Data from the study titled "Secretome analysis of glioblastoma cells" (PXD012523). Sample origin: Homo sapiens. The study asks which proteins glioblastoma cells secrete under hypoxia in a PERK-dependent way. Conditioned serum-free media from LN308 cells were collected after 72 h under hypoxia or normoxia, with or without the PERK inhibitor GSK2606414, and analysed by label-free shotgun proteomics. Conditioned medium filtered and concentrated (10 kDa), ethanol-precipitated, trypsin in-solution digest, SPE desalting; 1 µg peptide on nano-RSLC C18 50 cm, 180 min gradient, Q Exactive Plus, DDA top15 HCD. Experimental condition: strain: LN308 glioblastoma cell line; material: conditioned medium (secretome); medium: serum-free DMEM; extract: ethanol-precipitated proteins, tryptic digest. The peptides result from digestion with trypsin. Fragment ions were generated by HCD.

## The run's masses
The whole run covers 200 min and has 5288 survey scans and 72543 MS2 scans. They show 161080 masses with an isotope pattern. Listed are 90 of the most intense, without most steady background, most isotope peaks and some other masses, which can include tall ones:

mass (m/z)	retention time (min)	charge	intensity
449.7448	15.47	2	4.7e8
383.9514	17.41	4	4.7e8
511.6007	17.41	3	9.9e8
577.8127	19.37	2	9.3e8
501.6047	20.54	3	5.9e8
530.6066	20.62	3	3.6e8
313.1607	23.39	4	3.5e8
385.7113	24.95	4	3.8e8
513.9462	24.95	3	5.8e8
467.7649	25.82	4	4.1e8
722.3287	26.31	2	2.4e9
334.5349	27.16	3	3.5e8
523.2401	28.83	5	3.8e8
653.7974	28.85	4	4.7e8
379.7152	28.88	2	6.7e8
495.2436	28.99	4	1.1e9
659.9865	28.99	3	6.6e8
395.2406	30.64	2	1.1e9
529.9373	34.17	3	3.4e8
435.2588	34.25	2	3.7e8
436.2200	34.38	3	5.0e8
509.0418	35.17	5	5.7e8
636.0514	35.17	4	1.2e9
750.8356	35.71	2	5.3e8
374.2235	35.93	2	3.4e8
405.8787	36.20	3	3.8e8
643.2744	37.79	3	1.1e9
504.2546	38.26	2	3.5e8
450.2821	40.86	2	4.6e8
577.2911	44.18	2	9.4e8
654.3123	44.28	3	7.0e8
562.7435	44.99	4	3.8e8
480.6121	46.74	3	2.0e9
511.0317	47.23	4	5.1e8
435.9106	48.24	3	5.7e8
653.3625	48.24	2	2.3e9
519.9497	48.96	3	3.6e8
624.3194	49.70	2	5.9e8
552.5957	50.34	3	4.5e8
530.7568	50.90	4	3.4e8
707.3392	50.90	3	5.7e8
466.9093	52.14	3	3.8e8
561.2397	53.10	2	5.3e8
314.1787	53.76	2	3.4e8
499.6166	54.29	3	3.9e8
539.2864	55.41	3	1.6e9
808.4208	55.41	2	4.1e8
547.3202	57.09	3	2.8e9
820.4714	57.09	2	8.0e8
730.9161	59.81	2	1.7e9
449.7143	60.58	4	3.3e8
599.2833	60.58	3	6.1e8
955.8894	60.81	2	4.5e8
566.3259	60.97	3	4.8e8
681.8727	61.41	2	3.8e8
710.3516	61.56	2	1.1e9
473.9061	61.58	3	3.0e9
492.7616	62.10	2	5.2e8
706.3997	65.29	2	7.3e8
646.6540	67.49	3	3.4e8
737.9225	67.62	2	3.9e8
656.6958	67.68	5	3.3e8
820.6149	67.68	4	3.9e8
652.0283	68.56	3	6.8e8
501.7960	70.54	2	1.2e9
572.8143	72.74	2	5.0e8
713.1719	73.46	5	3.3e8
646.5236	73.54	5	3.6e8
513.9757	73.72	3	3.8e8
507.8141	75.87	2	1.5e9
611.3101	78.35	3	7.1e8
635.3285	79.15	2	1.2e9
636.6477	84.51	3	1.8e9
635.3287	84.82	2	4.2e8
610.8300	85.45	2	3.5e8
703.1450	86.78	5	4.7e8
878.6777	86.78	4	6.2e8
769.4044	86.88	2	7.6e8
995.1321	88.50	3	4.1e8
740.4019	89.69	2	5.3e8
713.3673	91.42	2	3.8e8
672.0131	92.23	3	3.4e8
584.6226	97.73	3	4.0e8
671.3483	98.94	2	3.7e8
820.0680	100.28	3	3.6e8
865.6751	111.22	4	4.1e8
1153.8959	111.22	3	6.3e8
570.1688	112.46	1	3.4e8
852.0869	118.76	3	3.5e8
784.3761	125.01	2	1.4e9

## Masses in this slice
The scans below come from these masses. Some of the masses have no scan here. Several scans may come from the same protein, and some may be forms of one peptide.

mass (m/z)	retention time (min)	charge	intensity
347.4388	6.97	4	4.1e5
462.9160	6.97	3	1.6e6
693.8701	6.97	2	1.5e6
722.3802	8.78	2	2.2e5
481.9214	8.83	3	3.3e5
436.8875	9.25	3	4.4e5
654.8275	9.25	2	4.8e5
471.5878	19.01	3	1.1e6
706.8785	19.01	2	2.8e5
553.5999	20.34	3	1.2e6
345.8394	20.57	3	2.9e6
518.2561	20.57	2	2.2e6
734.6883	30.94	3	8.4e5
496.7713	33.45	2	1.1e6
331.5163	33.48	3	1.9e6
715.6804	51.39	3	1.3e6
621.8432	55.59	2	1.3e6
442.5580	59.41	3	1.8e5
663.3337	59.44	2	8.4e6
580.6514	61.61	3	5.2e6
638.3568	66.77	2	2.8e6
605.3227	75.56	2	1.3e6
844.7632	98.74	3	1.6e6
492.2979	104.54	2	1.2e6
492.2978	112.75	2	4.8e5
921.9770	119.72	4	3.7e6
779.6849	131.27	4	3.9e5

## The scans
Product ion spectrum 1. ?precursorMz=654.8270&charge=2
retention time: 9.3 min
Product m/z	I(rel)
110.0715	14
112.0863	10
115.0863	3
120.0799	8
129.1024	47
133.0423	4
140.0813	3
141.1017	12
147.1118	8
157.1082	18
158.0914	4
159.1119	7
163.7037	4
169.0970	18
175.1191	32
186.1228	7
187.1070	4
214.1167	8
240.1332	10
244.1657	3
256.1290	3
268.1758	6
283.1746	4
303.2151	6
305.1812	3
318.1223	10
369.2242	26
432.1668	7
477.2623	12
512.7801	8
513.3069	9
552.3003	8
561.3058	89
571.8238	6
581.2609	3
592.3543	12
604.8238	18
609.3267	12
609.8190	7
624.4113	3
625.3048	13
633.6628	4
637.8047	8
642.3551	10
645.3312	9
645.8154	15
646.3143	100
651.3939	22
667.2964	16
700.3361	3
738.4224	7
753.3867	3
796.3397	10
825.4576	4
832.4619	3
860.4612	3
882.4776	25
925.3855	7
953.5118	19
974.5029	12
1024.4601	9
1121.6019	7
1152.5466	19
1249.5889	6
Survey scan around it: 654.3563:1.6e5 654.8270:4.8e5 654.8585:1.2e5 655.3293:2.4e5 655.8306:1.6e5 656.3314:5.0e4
Fragment ions: 112.0863: R-NH3 immonium, 120.0799: F immonium, 133.0423: C(cam) immonium, 157.1082: y1-H2O, 158.0914: y1-NH3, 175.1191: y1, 268.1758: b2-NH3, 318.1223: y2-NH3, 432.1668: y3-NH3, 642.3551: b5, 645.8154: precursor-H2O^2, 646.3143: precursor-NH3^2, 667.2964: y5, 796.3397: y6, 832.4619: a7, 860.4612: b7, 925.3855: y7, 974.5029: b8, 1024.4601: y8, 1152.5466: y9
Interpretation: RKVEEAFNC(+57.02)R
Estimated probability: 99%
Other possibilities: none close
Source protein: Thimet oligopeptidase (THOP1, P52888)

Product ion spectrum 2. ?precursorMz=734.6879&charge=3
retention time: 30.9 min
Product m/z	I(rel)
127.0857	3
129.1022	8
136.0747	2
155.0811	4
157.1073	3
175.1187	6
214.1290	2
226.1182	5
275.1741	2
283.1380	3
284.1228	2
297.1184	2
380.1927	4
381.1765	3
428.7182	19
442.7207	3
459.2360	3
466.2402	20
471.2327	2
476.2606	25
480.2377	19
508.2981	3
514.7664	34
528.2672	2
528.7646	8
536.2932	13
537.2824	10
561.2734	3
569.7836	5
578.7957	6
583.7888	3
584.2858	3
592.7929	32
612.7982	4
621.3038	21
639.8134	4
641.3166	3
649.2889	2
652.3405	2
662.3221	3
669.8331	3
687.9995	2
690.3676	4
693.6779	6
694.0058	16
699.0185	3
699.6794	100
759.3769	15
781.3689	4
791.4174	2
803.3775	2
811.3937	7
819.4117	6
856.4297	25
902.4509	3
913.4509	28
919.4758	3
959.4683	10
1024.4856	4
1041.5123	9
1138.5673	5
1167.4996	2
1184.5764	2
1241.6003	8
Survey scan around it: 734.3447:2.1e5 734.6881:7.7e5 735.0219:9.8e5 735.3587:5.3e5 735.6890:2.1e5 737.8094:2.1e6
Fragment ions: nothing assigned
Interpretation: no reliable match

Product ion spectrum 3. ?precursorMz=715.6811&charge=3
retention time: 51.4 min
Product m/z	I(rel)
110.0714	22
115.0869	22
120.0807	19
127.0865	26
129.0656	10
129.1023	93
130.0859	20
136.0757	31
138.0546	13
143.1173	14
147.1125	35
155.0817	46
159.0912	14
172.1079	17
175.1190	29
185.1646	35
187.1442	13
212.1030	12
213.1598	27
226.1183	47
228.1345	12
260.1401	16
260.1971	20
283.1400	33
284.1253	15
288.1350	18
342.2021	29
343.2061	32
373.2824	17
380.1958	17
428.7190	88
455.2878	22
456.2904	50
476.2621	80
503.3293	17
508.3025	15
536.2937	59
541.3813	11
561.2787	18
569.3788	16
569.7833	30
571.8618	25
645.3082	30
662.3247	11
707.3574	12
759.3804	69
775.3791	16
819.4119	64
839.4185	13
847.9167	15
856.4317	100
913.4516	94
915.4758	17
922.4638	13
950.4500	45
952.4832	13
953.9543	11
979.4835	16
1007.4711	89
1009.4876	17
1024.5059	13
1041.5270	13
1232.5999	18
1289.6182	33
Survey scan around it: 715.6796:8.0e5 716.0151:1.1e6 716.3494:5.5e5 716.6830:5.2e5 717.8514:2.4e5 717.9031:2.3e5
Fragment ions: 120.0807: F immonium, 127.0865: GP-CO internal, 129.0656: GA internal, 155.0817: GP internal, 175.1190: y1, 226.1183: PQ internal, 260.1401: b6-NH3^2, 283.1400: GPQ internal, 284.1253: PGE internal, 380.1958: y7^2, 428.7190: y8^2, 476.2621: y4, 508.3025: a6, 536.2937: b6, 561.2787: y11-NH3^2, 569.7833: y11^2, 645.3082: b14^2, 662.3247: y6, 759.3804: y7, 819.4119: b9, 856.4317: y8, 913.4516: y9, 950.4500: b10, 979.4835: a11, 1007.4711: b11, 1232.5999: b13, 1289.6182: b14
Interpretation: RGPPGAPGEMGPQGPPGEPGFR
Estimated probability: 99%
Other possibilities: none close
Source protein: Collagen alpha-2(IV) chain (COL4A2, P08572)

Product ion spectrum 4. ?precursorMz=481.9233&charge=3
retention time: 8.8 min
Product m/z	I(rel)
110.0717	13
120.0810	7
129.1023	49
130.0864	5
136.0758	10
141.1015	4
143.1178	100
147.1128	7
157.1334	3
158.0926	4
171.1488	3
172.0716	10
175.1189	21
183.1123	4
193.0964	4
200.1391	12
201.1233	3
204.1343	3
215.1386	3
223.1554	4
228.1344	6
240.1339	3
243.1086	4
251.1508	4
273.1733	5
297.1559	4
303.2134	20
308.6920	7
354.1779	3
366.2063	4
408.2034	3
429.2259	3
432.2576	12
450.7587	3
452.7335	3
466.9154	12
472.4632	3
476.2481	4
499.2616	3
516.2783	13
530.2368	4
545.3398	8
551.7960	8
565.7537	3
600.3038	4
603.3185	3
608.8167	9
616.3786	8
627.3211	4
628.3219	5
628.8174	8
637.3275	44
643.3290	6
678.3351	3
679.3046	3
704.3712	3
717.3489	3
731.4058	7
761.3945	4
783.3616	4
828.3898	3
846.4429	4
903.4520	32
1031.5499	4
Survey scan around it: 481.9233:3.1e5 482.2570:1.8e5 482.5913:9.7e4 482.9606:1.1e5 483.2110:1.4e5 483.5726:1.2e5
Fragment ions: 143.1178: a1, 158.0926: y1-NH3, 172.0716: GN internal, 175.1189: y1, 200.1391: a2, 228.1344: b2, 243.1086: GNA internal, 273.1733: y4^2, 303.2134: y2, 308.6920: y5^2, 366.2063: y6^2, 432.2576: y3, 476.2481: precursor-NH3^3, 516.2783: y9^2, 545.3398: y4, 551.7960: y10^2, 600.3038: y11-NH3^2, 608.8167: y11^2, 616.3786: y5, 628.3219: y12-H2O^2, 628.8174: y12-NH3^2, 637.3275: y12^2, 731.4058: y6, 828.3898: b8, 903.4520: y8, 1031.5499: y9
Interpretation: (+57.02)-IGNAKGDDALEKR
Estimated probability: 85%
Other possibilities: none close
Source protein: Phosphoserine aminotransferase (PSAT1, Q9Y617)

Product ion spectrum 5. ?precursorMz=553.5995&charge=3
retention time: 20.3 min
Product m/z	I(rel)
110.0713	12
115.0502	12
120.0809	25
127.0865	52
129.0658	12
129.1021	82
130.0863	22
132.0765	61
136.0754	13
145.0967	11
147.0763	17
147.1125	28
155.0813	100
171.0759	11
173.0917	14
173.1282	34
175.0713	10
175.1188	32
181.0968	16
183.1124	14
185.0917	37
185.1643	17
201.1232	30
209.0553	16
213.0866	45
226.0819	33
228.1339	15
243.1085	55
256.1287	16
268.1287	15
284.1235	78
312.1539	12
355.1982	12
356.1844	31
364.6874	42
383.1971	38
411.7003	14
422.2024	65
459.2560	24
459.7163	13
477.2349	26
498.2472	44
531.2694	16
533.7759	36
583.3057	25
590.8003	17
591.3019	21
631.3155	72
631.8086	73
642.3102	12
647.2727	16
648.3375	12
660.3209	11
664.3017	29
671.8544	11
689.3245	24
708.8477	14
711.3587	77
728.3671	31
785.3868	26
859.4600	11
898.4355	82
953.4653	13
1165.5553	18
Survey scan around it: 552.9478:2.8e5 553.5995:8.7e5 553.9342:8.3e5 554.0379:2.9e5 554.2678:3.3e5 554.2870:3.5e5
Fragment ions: 175.1188: y1, 226.0819: b2-NH3, 243.1085: b2, 268.1287: GPP(+15.99) internal, 364.6874: y8^2, 422.2024: PGPP(+15.99)G internal, 498.2472: y11^2, 631.3155: y7, 631.8086: y14^2, 647.2727: b7-NH3, 660.3209: y15^2, 664.3017: b7, 708.8477: y16^2, 728.3671: y8, 785.3868: y9, 898.4355: y10, 1165.5553: y13
Interpretation: NQPGPP(+15.99)GPP(+15.99)GPP(+15.99)GSAGAR
Estimated probability: 70%
Other possibilities: none close
Source protein: Collagen alpha-1(XII) chain (COL12A1, Q99715), if the peptide is right

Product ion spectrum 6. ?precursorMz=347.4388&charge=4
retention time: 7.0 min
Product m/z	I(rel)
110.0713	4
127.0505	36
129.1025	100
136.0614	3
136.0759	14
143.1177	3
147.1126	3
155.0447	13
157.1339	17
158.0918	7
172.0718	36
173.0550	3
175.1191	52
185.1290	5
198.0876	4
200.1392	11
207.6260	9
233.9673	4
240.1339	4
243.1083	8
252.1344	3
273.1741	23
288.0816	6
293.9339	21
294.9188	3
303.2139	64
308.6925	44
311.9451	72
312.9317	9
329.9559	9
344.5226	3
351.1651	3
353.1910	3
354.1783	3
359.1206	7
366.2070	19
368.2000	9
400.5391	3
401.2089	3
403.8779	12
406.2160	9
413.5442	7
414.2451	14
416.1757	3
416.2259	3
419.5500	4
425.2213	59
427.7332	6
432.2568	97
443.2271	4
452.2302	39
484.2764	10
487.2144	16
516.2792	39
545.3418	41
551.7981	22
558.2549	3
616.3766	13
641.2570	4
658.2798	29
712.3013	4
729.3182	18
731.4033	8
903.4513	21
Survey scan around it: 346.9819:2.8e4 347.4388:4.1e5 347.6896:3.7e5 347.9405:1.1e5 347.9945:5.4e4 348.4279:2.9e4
Compared with scan 4, this peptide measures about 57.02 Da lighter. Recurring here: scan 4's y4^2, y5, y5^2, y6, y6^2, y8, y9^2 and y10^2.
Fragment ions: 143.1177: a2, 157.1339: AL-CO internal, 158.0918: y1-NH3, 172.0718: GN internal, 173.0550: GD internal, 175.1191: y1, 185.1290: AL internal, 200.1392: AK internal, 207.6260: y3-H2O^2, 243.1083: GNA internal, 273.1741: y4^2, 288.0816: GDD internal, 303.2139: y2, 308.6925: y5^2, 344.5226: y9^3, 359.1206: GDDA internal, 366.2070: y6^2, 368.2000: y10^3, 406.2160: y11^3, 414.2451: y3-H2O, 416.1757: KGDD internal, 425.2213: y12^3, 432.2568: y3, 443.2271: y8-H2O^2, 452.2302: y8^2, 516.2792: y9^2, 545.3418: y4, 551.7981: y10^2, 616.3766: y5, 731.4033: y6, 903.4513: y8
Interpretation: IGNAKGDDALEKR
Estimated probability: 99%
Other possibilities: none close
Source protein: Phosphoserine aminotransferase (PSAT1, Q9Y617)

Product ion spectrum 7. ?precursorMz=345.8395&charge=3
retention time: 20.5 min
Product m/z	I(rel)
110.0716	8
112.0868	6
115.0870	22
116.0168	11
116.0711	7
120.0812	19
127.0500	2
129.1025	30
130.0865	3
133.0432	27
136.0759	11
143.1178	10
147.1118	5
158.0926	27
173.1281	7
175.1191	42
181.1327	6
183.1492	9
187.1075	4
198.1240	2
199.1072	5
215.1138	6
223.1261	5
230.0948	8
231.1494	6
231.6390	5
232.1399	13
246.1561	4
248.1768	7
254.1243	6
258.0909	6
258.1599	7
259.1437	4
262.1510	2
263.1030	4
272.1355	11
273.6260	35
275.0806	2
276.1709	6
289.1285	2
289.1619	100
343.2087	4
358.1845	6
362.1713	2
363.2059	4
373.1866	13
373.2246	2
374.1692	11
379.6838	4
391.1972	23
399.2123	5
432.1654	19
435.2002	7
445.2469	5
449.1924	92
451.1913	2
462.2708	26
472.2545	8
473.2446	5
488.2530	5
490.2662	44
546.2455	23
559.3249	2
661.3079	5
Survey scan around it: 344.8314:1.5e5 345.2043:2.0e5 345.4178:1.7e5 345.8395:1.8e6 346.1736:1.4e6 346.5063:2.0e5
Fragment ions: 112.0868: R-NH3 immonium, 120.0812: F immonium, 133.0432: C(cam) immonium, 158.0926: y1-NH3, 175.1191: y1, 215.1138: y2-NH3, 230.0948: PC(+57.02)-CO internal, 232.1399: y2, 248.1768: a2, 258.0909: PC(+57.02) internal, 258.1599: b2-H2O, 259.1437: b2-NH3, 263.1030: FD internal, 272.1355: y3-NH3, 273.6260: y5^2, 275.0806: C(+57.02)GG internal, 276.1709: b2, 289.1619: y3, 362.1713: FDV internal, 363.2059: a3, 373.1866: b3-H2O, 374.1692: b3-NH3, 391.1972: b3, 432.1654: y4-NH3, 449.1924: y4, 462.2708: a4, 472.2545: b4-H2O, 473.2446: b4-NH3, 490.2662: b4, 546.2455: y5
Interpretation: KFDVPC(+57.02)GGR
Estimated probability: 99%
Other possibilities: none close
Source protein: Collagen alpha-2(IV) chain (COL4A2, P08572)

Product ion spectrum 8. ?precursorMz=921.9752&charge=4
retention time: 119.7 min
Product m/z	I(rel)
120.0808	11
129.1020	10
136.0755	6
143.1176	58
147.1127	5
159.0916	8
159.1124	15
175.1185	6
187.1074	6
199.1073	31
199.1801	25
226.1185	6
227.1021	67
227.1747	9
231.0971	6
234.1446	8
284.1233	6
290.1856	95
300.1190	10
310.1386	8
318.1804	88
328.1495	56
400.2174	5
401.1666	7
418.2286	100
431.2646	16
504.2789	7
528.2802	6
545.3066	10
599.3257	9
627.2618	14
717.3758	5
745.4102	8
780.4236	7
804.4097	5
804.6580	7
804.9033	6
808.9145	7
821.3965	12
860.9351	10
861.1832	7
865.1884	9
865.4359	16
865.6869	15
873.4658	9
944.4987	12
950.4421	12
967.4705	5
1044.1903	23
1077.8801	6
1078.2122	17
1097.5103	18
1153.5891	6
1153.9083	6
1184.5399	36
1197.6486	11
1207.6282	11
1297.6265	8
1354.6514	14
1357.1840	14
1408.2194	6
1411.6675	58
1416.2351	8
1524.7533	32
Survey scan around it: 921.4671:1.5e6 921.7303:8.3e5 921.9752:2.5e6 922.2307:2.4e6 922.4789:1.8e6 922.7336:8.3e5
Fragment ions: 120.0808: F immonium, 129.1020: y1-H2O, 136.0755: Y immonium, 147.1127: y1, 159.0916: W immonium, 199.1801: a2, 227.1747: b2, 234.1446: y2, 284.1233: ADP internal, 300.1190: PSD internal, 310.1386: PET-H2O internal, 328.1495: PET internal, 400.2174: y4-H2O, 401.1666: TPSD internal, 418.2286: y4, 599.3257: y12^2, 627.2618: PETPSD internal, 717.3758: y7, 865.4359: y31^4, 865.6869: y31^4+i, 873.4658: y9, 1078.2122: y29^3, 1197.6486: y12, 1357.1840: b23^2, 1408.2194: y25-NH3^2
Interpretation: LLPETPSDPFAIWQ(+0.98)ITDRDYKPQVGVIADPSSK
Estimated probability: 55%
Other possibilities: none close
Source protein: Collagen alpha-1(XII) chain (COL12A1, Q99715), if the peptide is right

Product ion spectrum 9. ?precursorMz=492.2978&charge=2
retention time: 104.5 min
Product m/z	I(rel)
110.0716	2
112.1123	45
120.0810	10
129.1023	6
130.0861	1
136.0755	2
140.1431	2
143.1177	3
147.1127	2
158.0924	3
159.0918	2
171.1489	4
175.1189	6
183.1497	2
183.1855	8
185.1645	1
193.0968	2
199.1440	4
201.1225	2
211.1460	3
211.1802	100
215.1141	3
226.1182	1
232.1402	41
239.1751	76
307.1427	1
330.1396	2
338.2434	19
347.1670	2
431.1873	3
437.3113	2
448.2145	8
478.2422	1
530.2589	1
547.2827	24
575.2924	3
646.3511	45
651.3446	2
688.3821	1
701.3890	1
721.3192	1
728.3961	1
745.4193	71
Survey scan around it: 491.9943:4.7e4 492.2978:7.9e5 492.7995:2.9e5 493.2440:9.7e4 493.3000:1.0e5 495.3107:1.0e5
Fragment ions: 158.0924: y1-NH3, 171.1489: VV-CO internal, 175.1189: y1, 199.1440: VV internal, 201.1225: VT internal, 211.1802: a2, 215.1141: y2-NH3, 232.1402: y2, 239.1751: b2, 330.1396: y3-NH3, 338.2434: b3, 347.1670: y3, 431.1873: y4-NH3, 437.3113: b4, 448.2145: y4, 530.2589: y5-NH3, 547.2827: y5, 646.3511: y6, 728.3961: y7-NH3, 745.4193: y7
Interpretation: (+26.02)-VLVVVTDGR
Estimated probability: 85%
Other possibilities: none close
Source protein: Collagen alpha-1(XII) chain (COL12A1, Q99715)

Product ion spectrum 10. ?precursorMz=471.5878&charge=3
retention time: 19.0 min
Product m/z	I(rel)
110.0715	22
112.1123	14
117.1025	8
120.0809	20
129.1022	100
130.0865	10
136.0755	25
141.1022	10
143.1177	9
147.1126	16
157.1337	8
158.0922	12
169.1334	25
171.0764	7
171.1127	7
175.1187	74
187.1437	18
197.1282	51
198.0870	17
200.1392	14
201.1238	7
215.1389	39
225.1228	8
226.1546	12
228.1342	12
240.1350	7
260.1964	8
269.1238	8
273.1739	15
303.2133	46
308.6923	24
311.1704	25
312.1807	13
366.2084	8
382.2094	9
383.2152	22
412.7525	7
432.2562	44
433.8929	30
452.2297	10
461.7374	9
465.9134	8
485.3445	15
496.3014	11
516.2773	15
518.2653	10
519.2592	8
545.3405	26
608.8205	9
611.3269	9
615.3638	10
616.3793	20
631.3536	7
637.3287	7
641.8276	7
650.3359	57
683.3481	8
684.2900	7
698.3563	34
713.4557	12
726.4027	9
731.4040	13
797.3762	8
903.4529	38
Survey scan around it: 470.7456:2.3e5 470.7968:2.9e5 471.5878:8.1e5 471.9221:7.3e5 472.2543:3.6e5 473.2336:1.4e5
Against scan 6, the neutral mass is about 26.02 Da heavier. The peaks in common include scan 6's y4^2, y5, y5^2, y6, y6^2, y8, y8^2 and y9^2.
Fragment ions: 112.1123: a1, 158.0922: y1-NH3, 169.1334: a2, 175.1187: y1, 197.1282: b2, 200.1392: AK internal, 273.1739: y4^2, 303.2133: y2, 308.6923: y5^2, 311.1704: b3, 366.2084: y6^2, 382.2094: b4, 432.2562: y3, 452.2297: y8^2, 465.9134: precursor-NH3^3, 516.2773: y9^2, 545.3405: y4, 608.8205: y11^2, 616.3793: y5, 637.3287: y12^2, 731.4040: y6, 797.3762: b8, 903.4529: y8
Interpretation: (+26.02)-IGNAKGDDALEKR
Estimated probability: 85%
Other possibilities: none close
Source protein: Phosphoserine aminotransferase (PSAT1, Q9Y617)

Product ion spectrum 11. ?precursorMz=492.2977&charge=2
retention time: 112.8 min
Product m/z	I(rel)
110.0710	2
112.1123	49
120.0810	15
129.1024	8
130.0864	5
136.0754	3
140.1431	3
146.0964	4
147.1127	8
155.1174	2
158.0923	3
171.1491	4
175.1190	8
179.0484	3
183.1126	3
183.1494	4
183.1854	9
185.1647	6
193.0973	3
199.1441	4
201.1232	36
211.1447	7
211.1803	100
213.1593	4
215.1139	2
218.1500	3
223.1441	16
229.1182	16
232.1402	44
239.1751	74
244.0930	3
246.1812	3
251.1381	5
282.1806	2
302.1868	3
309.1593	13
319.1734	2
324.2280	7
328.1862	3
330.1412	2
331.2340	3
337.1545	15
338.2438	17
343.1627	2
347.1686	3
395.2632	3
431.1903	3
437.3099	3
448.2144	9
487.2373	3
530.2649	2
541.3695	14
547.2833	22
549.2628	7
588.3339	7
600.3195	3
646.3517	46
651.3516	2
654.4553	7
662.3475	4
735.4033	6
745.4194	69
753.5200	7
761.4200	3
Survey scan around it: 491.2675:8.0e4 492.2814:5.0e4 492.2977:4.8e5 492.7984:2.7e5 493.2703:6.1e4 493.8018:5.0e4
The same precursor as scan 9, but 8 min later. Shared peaks include scan 9's b4, y1, y2, y3, y4, y5, y6 and y7.
Fragment ions: 158.0923: y1-NH3, 171.1491: VV-CO internal, 175.1190: y1, 183.1126: VT-H2O internal, 185.1647: LV-CO internal, 199.1441: VV internal, 201.1232: VT internal, 211.1803: a2, 213.1593: LV internal, 215.1139: y2-NH3, 232.1402: y2, 239.1751: b2, 330.1412: y3-NH3, 338.2438: b3, 347.1686: y3, 431.1903: y4-NH3, 437.3099: b4, 448.2144: y4, 547.2833: y5, 646.3517: y6, 745.4194: y7
Interpretation: (+26.02)-VLVVVTDGR
Estimated probability: 85%
Other possibilities: none close
Source protein: Collagen alpha-1(XII) chain (COL12A1, Q99715)

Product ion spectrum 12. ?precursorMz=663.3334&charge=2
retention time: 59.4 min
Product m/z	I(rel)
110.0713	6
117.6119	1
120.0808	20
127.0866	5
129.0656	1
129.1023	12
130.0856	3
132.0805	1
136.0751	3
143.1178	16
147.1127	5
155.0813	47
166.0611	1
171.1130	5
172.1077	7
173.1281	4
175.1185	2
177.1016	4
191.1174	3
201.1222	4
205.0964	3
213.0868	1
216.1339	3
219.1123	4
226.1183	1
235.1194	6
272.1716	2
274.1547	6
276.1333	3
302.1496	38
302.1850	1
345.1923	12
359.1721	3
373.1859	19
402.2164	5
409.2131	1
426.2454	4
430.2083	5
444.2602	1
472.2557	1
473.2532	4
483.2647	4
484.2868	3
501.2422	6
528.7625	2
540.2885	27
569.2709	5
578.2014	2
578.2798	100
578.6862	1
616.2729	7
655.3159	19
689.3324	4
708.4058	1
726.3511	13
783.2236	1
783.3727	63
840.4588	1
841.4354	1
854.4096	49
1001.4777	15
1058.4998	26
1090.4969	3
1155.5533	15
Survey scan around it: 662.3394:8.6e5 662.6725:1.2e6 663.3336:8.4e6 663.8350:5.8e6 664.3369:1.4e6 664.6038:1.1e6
Fragment ions: 120.0808: F immonium, 127.0866: PG-CO internal, 129.0656: AG internal, 143.1178: a2, 155.0813: PG internal, 171.1130: b2, 175.1185: y1, 177.1016: GF-CO internal, 191.1174: FA-CO internal, 205.0964: GF internal, 219.1123: FA internal, 272.1716: y2, 276.1333: GFA internal, 302.1496: PGF internal, 373.1859: PGFA internal, 426.2454: y4, 430.2083: PGFAG internal, 444.2602: a5, 472.2557: b5, 483.2647: y5, 501.2422: y11^2, 540.2885: y6, 569.2709: y13-H2O^2, 578.2798: y13^2, 655.3159: y7, 726.3511: y8, 783.3727: y9, 854.4096: y10, 1001.4777: y11, 1058.4998: y12, 1155.5533: y13
Interpretation: GIPGFAGADGGPGPR
Estimated probability: 99%
Other possibilities: none close
Source protein: Collagen alpha-2(IV) chain (COL4A2, P08572)

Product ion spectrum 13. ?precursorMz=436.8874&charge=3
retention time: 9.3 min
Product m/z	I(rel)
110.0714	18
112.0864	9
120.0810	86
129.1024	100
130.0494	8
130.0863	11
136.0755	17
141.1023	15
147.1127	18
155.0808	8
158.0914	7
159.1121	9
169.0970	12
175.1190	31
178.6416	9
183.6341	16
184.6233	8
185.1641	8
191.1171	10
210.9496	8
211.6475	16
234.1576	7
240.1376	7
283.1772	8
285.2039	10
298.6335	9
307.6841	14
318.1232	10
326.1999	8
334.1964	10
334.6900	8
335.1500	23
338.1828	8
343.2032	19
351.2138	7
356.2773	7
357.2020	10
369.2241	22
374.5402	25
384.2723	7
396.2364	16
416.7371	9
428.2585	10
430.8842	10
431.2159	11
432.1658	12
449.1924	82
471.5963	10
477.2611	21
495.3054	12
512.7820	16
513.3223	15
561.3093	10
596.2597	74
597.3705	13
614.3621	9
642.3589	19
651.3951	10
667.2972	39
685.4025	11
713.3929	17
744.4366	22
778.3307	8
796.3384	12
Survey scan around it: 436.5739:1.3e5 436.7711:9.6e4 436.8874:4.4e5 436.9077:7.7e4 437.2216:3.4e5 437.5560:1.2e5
Same neutral mass as scan 1, at another charge and at about the same time. Shared peaks include scan 1's b5, y1, y5 and y6.
Fragment ions: 112.0864: R-NH3 immonium, 120.0810: F immonium, 158.0914: y1-NH3, 175.1190: y1, 183.6341: b3-H2O^2, 285.2039: b2, 298.6335: y4^2, 318.1232: y2-NH3, 335.1500: y2, 356.2773: a3, 357.2020: b6^2, 384.2723: b3, 430.8842: precursor-H2O^3, 431.2159: precursor-NH3^3, 432.1658: y3-NH3, 449.1924: y3, 495.3054: b4-H2O, 513.3223: b4, 596.2597: y4, 614.3621: a5, 642.3589: b5, 667.2972: y5, 685.4025: a6, 713.3929: b6, 778.3307: y6-H2O, 796.3384: y6
Interpretation: RKVEEAFNC(+57.02)R
Estimated probability: 99%
Other possibilities: none close
Source protein: Thimet oligopeptidase (THOP1, P52888)

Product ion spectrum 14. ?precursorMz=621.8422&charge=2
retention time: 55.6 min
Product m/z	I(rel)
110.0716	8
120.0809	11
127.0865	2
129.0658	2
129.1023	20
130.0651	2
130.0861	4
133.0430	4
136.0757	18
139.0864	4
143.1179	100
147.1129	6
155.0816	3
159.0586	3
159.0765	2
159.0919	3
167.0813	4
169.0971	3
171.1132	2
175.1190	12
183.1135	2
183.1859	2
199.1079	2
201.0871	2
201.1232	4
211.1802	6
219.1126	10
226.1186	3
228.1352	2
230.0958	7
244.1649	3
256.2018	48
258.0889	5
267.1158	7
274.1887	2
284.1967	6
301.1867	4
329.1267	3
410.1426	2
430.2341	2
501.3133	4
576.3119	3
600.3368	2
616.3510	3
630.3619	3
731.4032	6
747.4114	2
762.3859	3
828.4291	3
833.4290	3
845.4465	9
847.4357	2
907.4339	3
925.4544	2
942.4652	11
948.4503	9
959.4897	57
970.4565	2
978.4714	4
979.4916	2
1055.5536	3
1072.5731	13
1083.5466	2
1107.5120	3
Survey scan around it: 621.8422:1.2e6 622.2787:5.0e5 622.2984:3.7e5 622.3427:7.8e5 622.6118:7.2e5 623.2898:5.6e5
Fragment ions: 143.1179: a1, 171.1132: b1, 175.1190: y1, 228.1352: IN internal, 256.2018: a2, 274.1887: y2, 284.1967: b2, 501.3133: y4, 630.3619: y5, 731.4032: y6, 845.4465: y7, 942.4652: y8-NH3, 959.4897: y8, 1055.5536: y9-NH3, 1072.5731: y9
Interpretation: (+57.02)-IINNTENLVR
Estimated probability: 85%
Other possibilities: none close
Source protein: Phosphoserine aminotransferase (PSAT1, Q9Y617)

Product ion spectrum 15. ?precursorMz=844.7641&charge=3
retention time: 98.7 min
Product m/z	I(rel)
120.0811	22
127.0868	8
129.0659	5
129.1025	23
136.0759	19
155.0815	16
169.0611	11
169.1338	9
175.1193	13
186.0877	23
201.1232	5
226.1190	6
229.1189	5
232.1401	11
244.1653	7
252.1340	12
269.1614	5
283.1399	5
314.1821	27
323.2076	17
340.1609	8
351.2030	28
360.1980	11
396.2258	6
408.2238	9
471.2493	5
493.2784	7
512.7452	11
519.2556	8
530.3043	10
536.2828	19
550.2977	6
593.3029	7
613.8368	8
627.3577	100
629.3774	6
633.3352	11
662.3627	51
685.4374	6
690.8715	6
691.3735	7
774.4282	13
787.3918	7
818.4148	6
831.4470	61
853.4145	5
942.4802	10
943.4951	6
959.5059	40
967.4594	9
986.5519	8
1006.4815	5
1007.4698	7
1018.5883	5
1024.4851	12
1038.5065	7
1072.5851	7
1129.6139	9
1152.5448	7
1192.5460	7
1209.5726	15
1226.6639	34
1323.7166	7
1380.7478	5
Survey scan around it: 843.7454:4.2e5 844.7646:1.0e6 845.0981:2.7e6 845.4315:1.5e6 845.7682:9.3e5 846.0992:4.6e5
Fragment ions: 120.0811: F immonium, 127.0868: PG-CO internal, 136.0759: Y immonium, 155.0815: PG internal, 169.0611: b2-NH3, 175.1193: y1, 186.0877: b2, 226.1190: QP internal, 232.1401: y2, 252.1340: PGP internal, 283.1399: b3, 314.1821: y6^2, 340.1609: b4, 351.2030: PGPV internal, 360.1980: y3, 396.2258: PGLQ internal, 408.2238: PGPVG internal, 493.2784: PPGLQ internal, 519.2556: b6-NH3, 530.3043: y5, 536.2828: b6, 550.2977: PPGLQG internal, 593.3029: b7, 613.8368: y12^2, 627.3577: y6, 662.3627: y13^2, 690.8715: y14^2, 691.3735: y14^2+i, 774.4282: y7, 818.4148: b9, 831.4470: y8, 942.4802: y9-NH3, 959.5059: y9, 1038.5065: b11, 1072.5851: y10, 1129.6139: y11, 1152.5448: b12, 1192.5460: b13-NH3, 1209.5726: b13, 1226.6639: y12, 1323.7166: y13, 1380.7478: y14
Interpretation: GQPGPVGPQGYNGPPGLQGFPGLQGR
Estimated probability: 99%
Other possibilities: none close
Source protein: Collagen alpha-2(IV) chain (COL4A2, P08572)

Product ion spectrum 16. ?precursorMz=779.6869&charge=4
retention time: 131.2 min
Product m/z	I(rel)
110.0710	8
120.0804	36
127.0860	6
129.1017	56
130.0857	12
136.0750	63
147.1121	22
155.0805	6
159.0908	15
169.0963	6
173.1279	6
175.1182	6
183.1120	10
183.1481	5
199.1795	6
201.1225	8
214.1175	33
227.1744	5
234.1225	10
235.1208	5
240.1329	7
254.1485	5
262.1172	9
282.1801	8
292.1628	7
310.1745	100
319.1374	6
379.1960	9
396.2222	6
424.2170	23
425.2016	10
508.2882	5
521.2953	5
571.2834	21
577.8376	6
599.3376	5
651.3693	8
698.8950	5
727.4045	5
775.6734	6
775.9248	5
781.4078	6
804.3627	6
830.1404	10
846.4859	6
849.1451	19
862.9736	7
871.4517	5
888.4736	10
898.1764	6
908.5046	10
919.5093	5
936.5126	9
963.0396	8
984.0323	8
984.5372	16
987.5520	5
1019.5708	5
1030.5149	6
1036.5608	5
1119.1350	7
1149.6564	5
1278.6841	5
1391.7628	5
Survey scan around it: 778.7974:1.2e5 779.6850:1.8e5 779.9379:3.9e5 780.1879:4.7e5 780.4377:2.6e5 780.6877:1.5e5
Fragment ions: 110.0710: H immonium, 120.0804: F immonium, 127.0860: GP-CO internal, 129.1017: y1-H2O, 130.0857: y1-NH3, 136.0750: Y immonium, 147.1121: y1, 155.0805: GP internal, 169.0963: PA internal, 183.1120: a2, 199.1795: LL-CO internal, 214.1175: VN internal, 227.1744: LL internal, 234.1225: NF-CO internal, 262.1172: NF internal, 282.1801: a3, 292.1628: b3-H2O, 310.1745: b3, 319.1374: NFG internal, 396.2222: a4, 424.2170: b4, 425.2016: y3, 571.2834: b5, 651.3693: y5, 830.1404: y22^3, 849.1451: y23^3, 862.9736: b17^2, 898.1764: y24^3, 908.5046: y7, 919.5093: b18^2, 963.0396: y16^2, 984.0323: b19^2, 984.5372: b19^2+i, 1019.5708: y17^2, 1036.5608: y8, 1119.1350: y19^2, 1149.6564: y9, 1278.6841: y10, 1391.7628: y11
Interpretation: (-17.03)-QVVNFGPGPAKLPHSVLLEIQKELLDYK
Estimated probability: 99%
Other possibilities: none close
Source protein: Phosphoserine aminotransferase (PSAT1, Q9Y617)

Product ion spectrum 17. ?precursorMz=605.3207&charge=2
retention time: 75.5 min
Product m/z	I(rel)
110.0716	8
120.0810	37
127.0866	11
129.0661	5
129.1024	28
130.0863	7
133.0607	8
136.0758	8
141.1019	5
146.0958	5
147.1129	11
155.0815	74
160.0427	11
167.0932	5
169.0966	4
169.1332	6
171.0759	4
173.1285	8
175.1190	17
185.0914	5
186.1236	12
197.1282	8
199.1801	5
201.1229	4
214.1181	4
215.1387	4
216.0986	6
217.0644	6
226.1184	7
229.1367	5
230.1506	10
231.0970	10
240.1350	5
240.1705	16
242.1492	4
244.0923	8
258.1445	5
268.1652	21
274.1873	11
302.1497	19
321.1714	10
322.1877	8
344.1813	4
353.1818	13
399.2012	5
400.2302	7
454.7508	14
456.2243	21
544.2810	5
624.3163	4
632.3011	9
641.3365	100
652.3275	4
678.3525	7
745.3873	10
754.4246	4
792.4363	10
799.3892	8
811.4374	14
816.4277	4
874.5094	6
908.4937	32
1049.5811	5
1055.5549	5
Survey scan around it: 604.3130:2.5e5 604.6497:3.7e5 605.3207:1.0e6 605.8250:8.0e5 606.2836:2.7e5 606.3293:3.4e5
Fragment ions: 120.0810: F immonium, 127.0866: a2, 129.0661: GA internal, 155.0815: b2, 175.1190: y1, 185.0914: SP internal, 226.1184: PGA internal, 268.1652: PGL internal, 302.1497: b3, 321.1714: y7^2, 399.2012: b4, 400.2302: y4, 454.7508: y10^2, 456.2243: b5, 544.2810: y6, 641.3365: y7, 754.4246: y8, 811.4374: y9, 908.4937: y10, 1055.5549: y11
Interpretation: (+26.02)-AGFPGLPGSPGAR
Estimated probability: 90%
Other possibilities: none close
Source protein: Collagen alpha-2(IV) chain (COL4A2, P08572)

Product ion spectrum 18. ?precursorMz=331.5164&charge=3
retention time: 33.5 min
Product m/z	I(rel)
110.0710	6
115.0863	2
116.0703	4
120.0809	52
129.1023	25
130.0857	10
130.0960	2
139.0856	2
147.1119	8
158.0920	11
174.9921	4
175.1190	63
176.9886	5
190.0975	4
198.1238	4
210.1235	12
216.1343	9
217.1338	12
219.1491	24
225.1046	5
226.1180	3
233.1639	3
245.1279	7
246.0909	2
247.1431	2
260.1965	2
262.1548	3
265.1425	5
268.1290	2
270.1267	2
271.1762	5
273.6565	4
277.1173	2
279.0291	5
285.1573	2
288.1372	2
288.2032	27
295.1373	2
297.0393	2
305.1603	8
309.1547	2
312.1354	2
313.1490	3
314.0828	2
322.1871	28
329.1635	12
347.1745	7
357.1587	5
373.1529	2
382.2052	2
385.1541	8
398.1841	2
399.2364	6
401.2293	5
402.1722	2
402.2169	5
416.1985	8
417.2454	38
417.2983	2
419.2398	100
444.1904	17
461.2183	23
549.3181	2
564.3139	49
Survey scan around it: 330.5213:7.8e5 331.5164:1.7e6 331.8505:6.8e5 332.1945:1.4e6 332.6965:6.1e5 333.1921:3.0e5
Fragment ions: 120.0809: F immonium, 158.0920: y1-NH3, 175.1190: y1, 198.1238: b2-H2O, 210.1235: y3^2, 216.1343: b2, 217.1338: PF-CO internal, 245.1279: PF internal, 246.0909: MN internal, 305.1603: y2-NH3, 322.1871: y2, 329.1635: b3-H2O, 347.1745: b3, 401.2293: y3-H2O, 402.2169: y3-NH3, 419.2398: y3, 444.1904: b4-NH3, 461.2183: b4
Interpretation: SKMNIPFR
Estimated probability: 98%
Other possibilities: none close
Source protein: Phosphoserine aminotransferase (PSAT1, Q9Y617)

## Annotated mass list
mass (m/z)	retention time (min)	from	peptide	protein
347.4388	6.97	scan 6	IGNAKGDDALEKR	PSAT1
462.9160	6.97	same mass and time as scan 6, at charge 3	IGNAKGDDALEKR	PSAT1
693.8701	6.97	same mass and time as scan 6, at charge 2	IGNAKGDDALEKR	PSAT1
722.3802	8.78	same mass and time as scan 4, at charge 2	(+57.02)-IGNAKGDDALEKR	PSAT1
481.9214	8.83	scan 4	(+57.02)-IGNAKGDDALEKR	PSAT1
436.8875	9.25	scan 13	RKVEEAFNC(+57.02)R	THOP1
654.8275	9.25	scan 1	RKVEEAFNC(+57.02)R	THOP1
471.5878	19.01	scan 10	(+26.02)-IGNAKGDDALEKR	PSAT1
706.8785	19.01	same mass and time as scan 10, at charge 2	(+26.02)-IGNAKGDDALEKR	PSAT1
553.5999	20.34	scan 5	NQPGPP(+15.99)GPP(+15.99)GPP(+15.99)GSAGAR (uncertain)	COL12A1, if the peptide is right
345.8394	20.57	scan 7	KFDVPC(+57.02)GGR	COL4A2
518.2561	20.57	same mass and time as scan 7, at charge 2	KFDVPC(+57.02)GGR	COL4A2
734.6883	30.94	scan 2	unknown	-
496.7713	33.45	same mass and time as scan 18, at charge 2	SKMNIPFR	PSAT1
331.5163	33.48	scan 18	SKMNIPFR	PSAT1
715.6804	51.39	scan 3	RGPPGAPGEMGPQGPPGEPGFR	COL4A2
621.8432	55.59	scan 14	(+57.02)-IINNTENLVR	PSAT1
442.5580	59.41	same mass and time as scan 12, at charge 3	GIPGFAGADGGPGPR	COL4A2
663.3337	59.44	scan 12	GIPGFAGADGGPGPR	COL4A2
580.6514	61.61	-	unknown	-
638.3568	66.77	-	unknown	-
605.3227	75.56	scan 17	(+26.02)-AGFPGLPGSPGAR	COL4A2
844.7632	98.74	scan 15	GQPGPVGPQGYNGPPGLQGFPGLQGR	COL4A2
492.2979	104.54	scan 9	(+26.02)-VLVVVTDGR	COL12A1
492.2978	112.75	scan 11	(+26.02)-VLVVVTDGR	COL12A1
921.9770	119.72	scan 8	LLPETPSDPFAIWQ(+0.98)ITDRDYKPQVGVIADPSSK (uncertain)	COL12A1, if the peptide is right
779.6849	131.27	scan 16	(-17.03)-QVVNFGPGPAKLPHSVLLEIQKELLDYK	PSAT1

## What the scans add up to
- Scans 3, 7, 12, 15 and 17: 5 peptides of Collagen alpha-2(IV) chain (COL4A2, P08572). These scans cover residues 37-45, 61-86, 459-471, 705-719 and 1410-1431 of its 1712 residues.
- Scans 4, 6, 10, 14, 16 and 18: 4 peptides of Phosphoserine aminotransferase (PSAT1, Q9Y617). These scans cover residues 6-33, 52-61 and 299-319 of its 370 residues.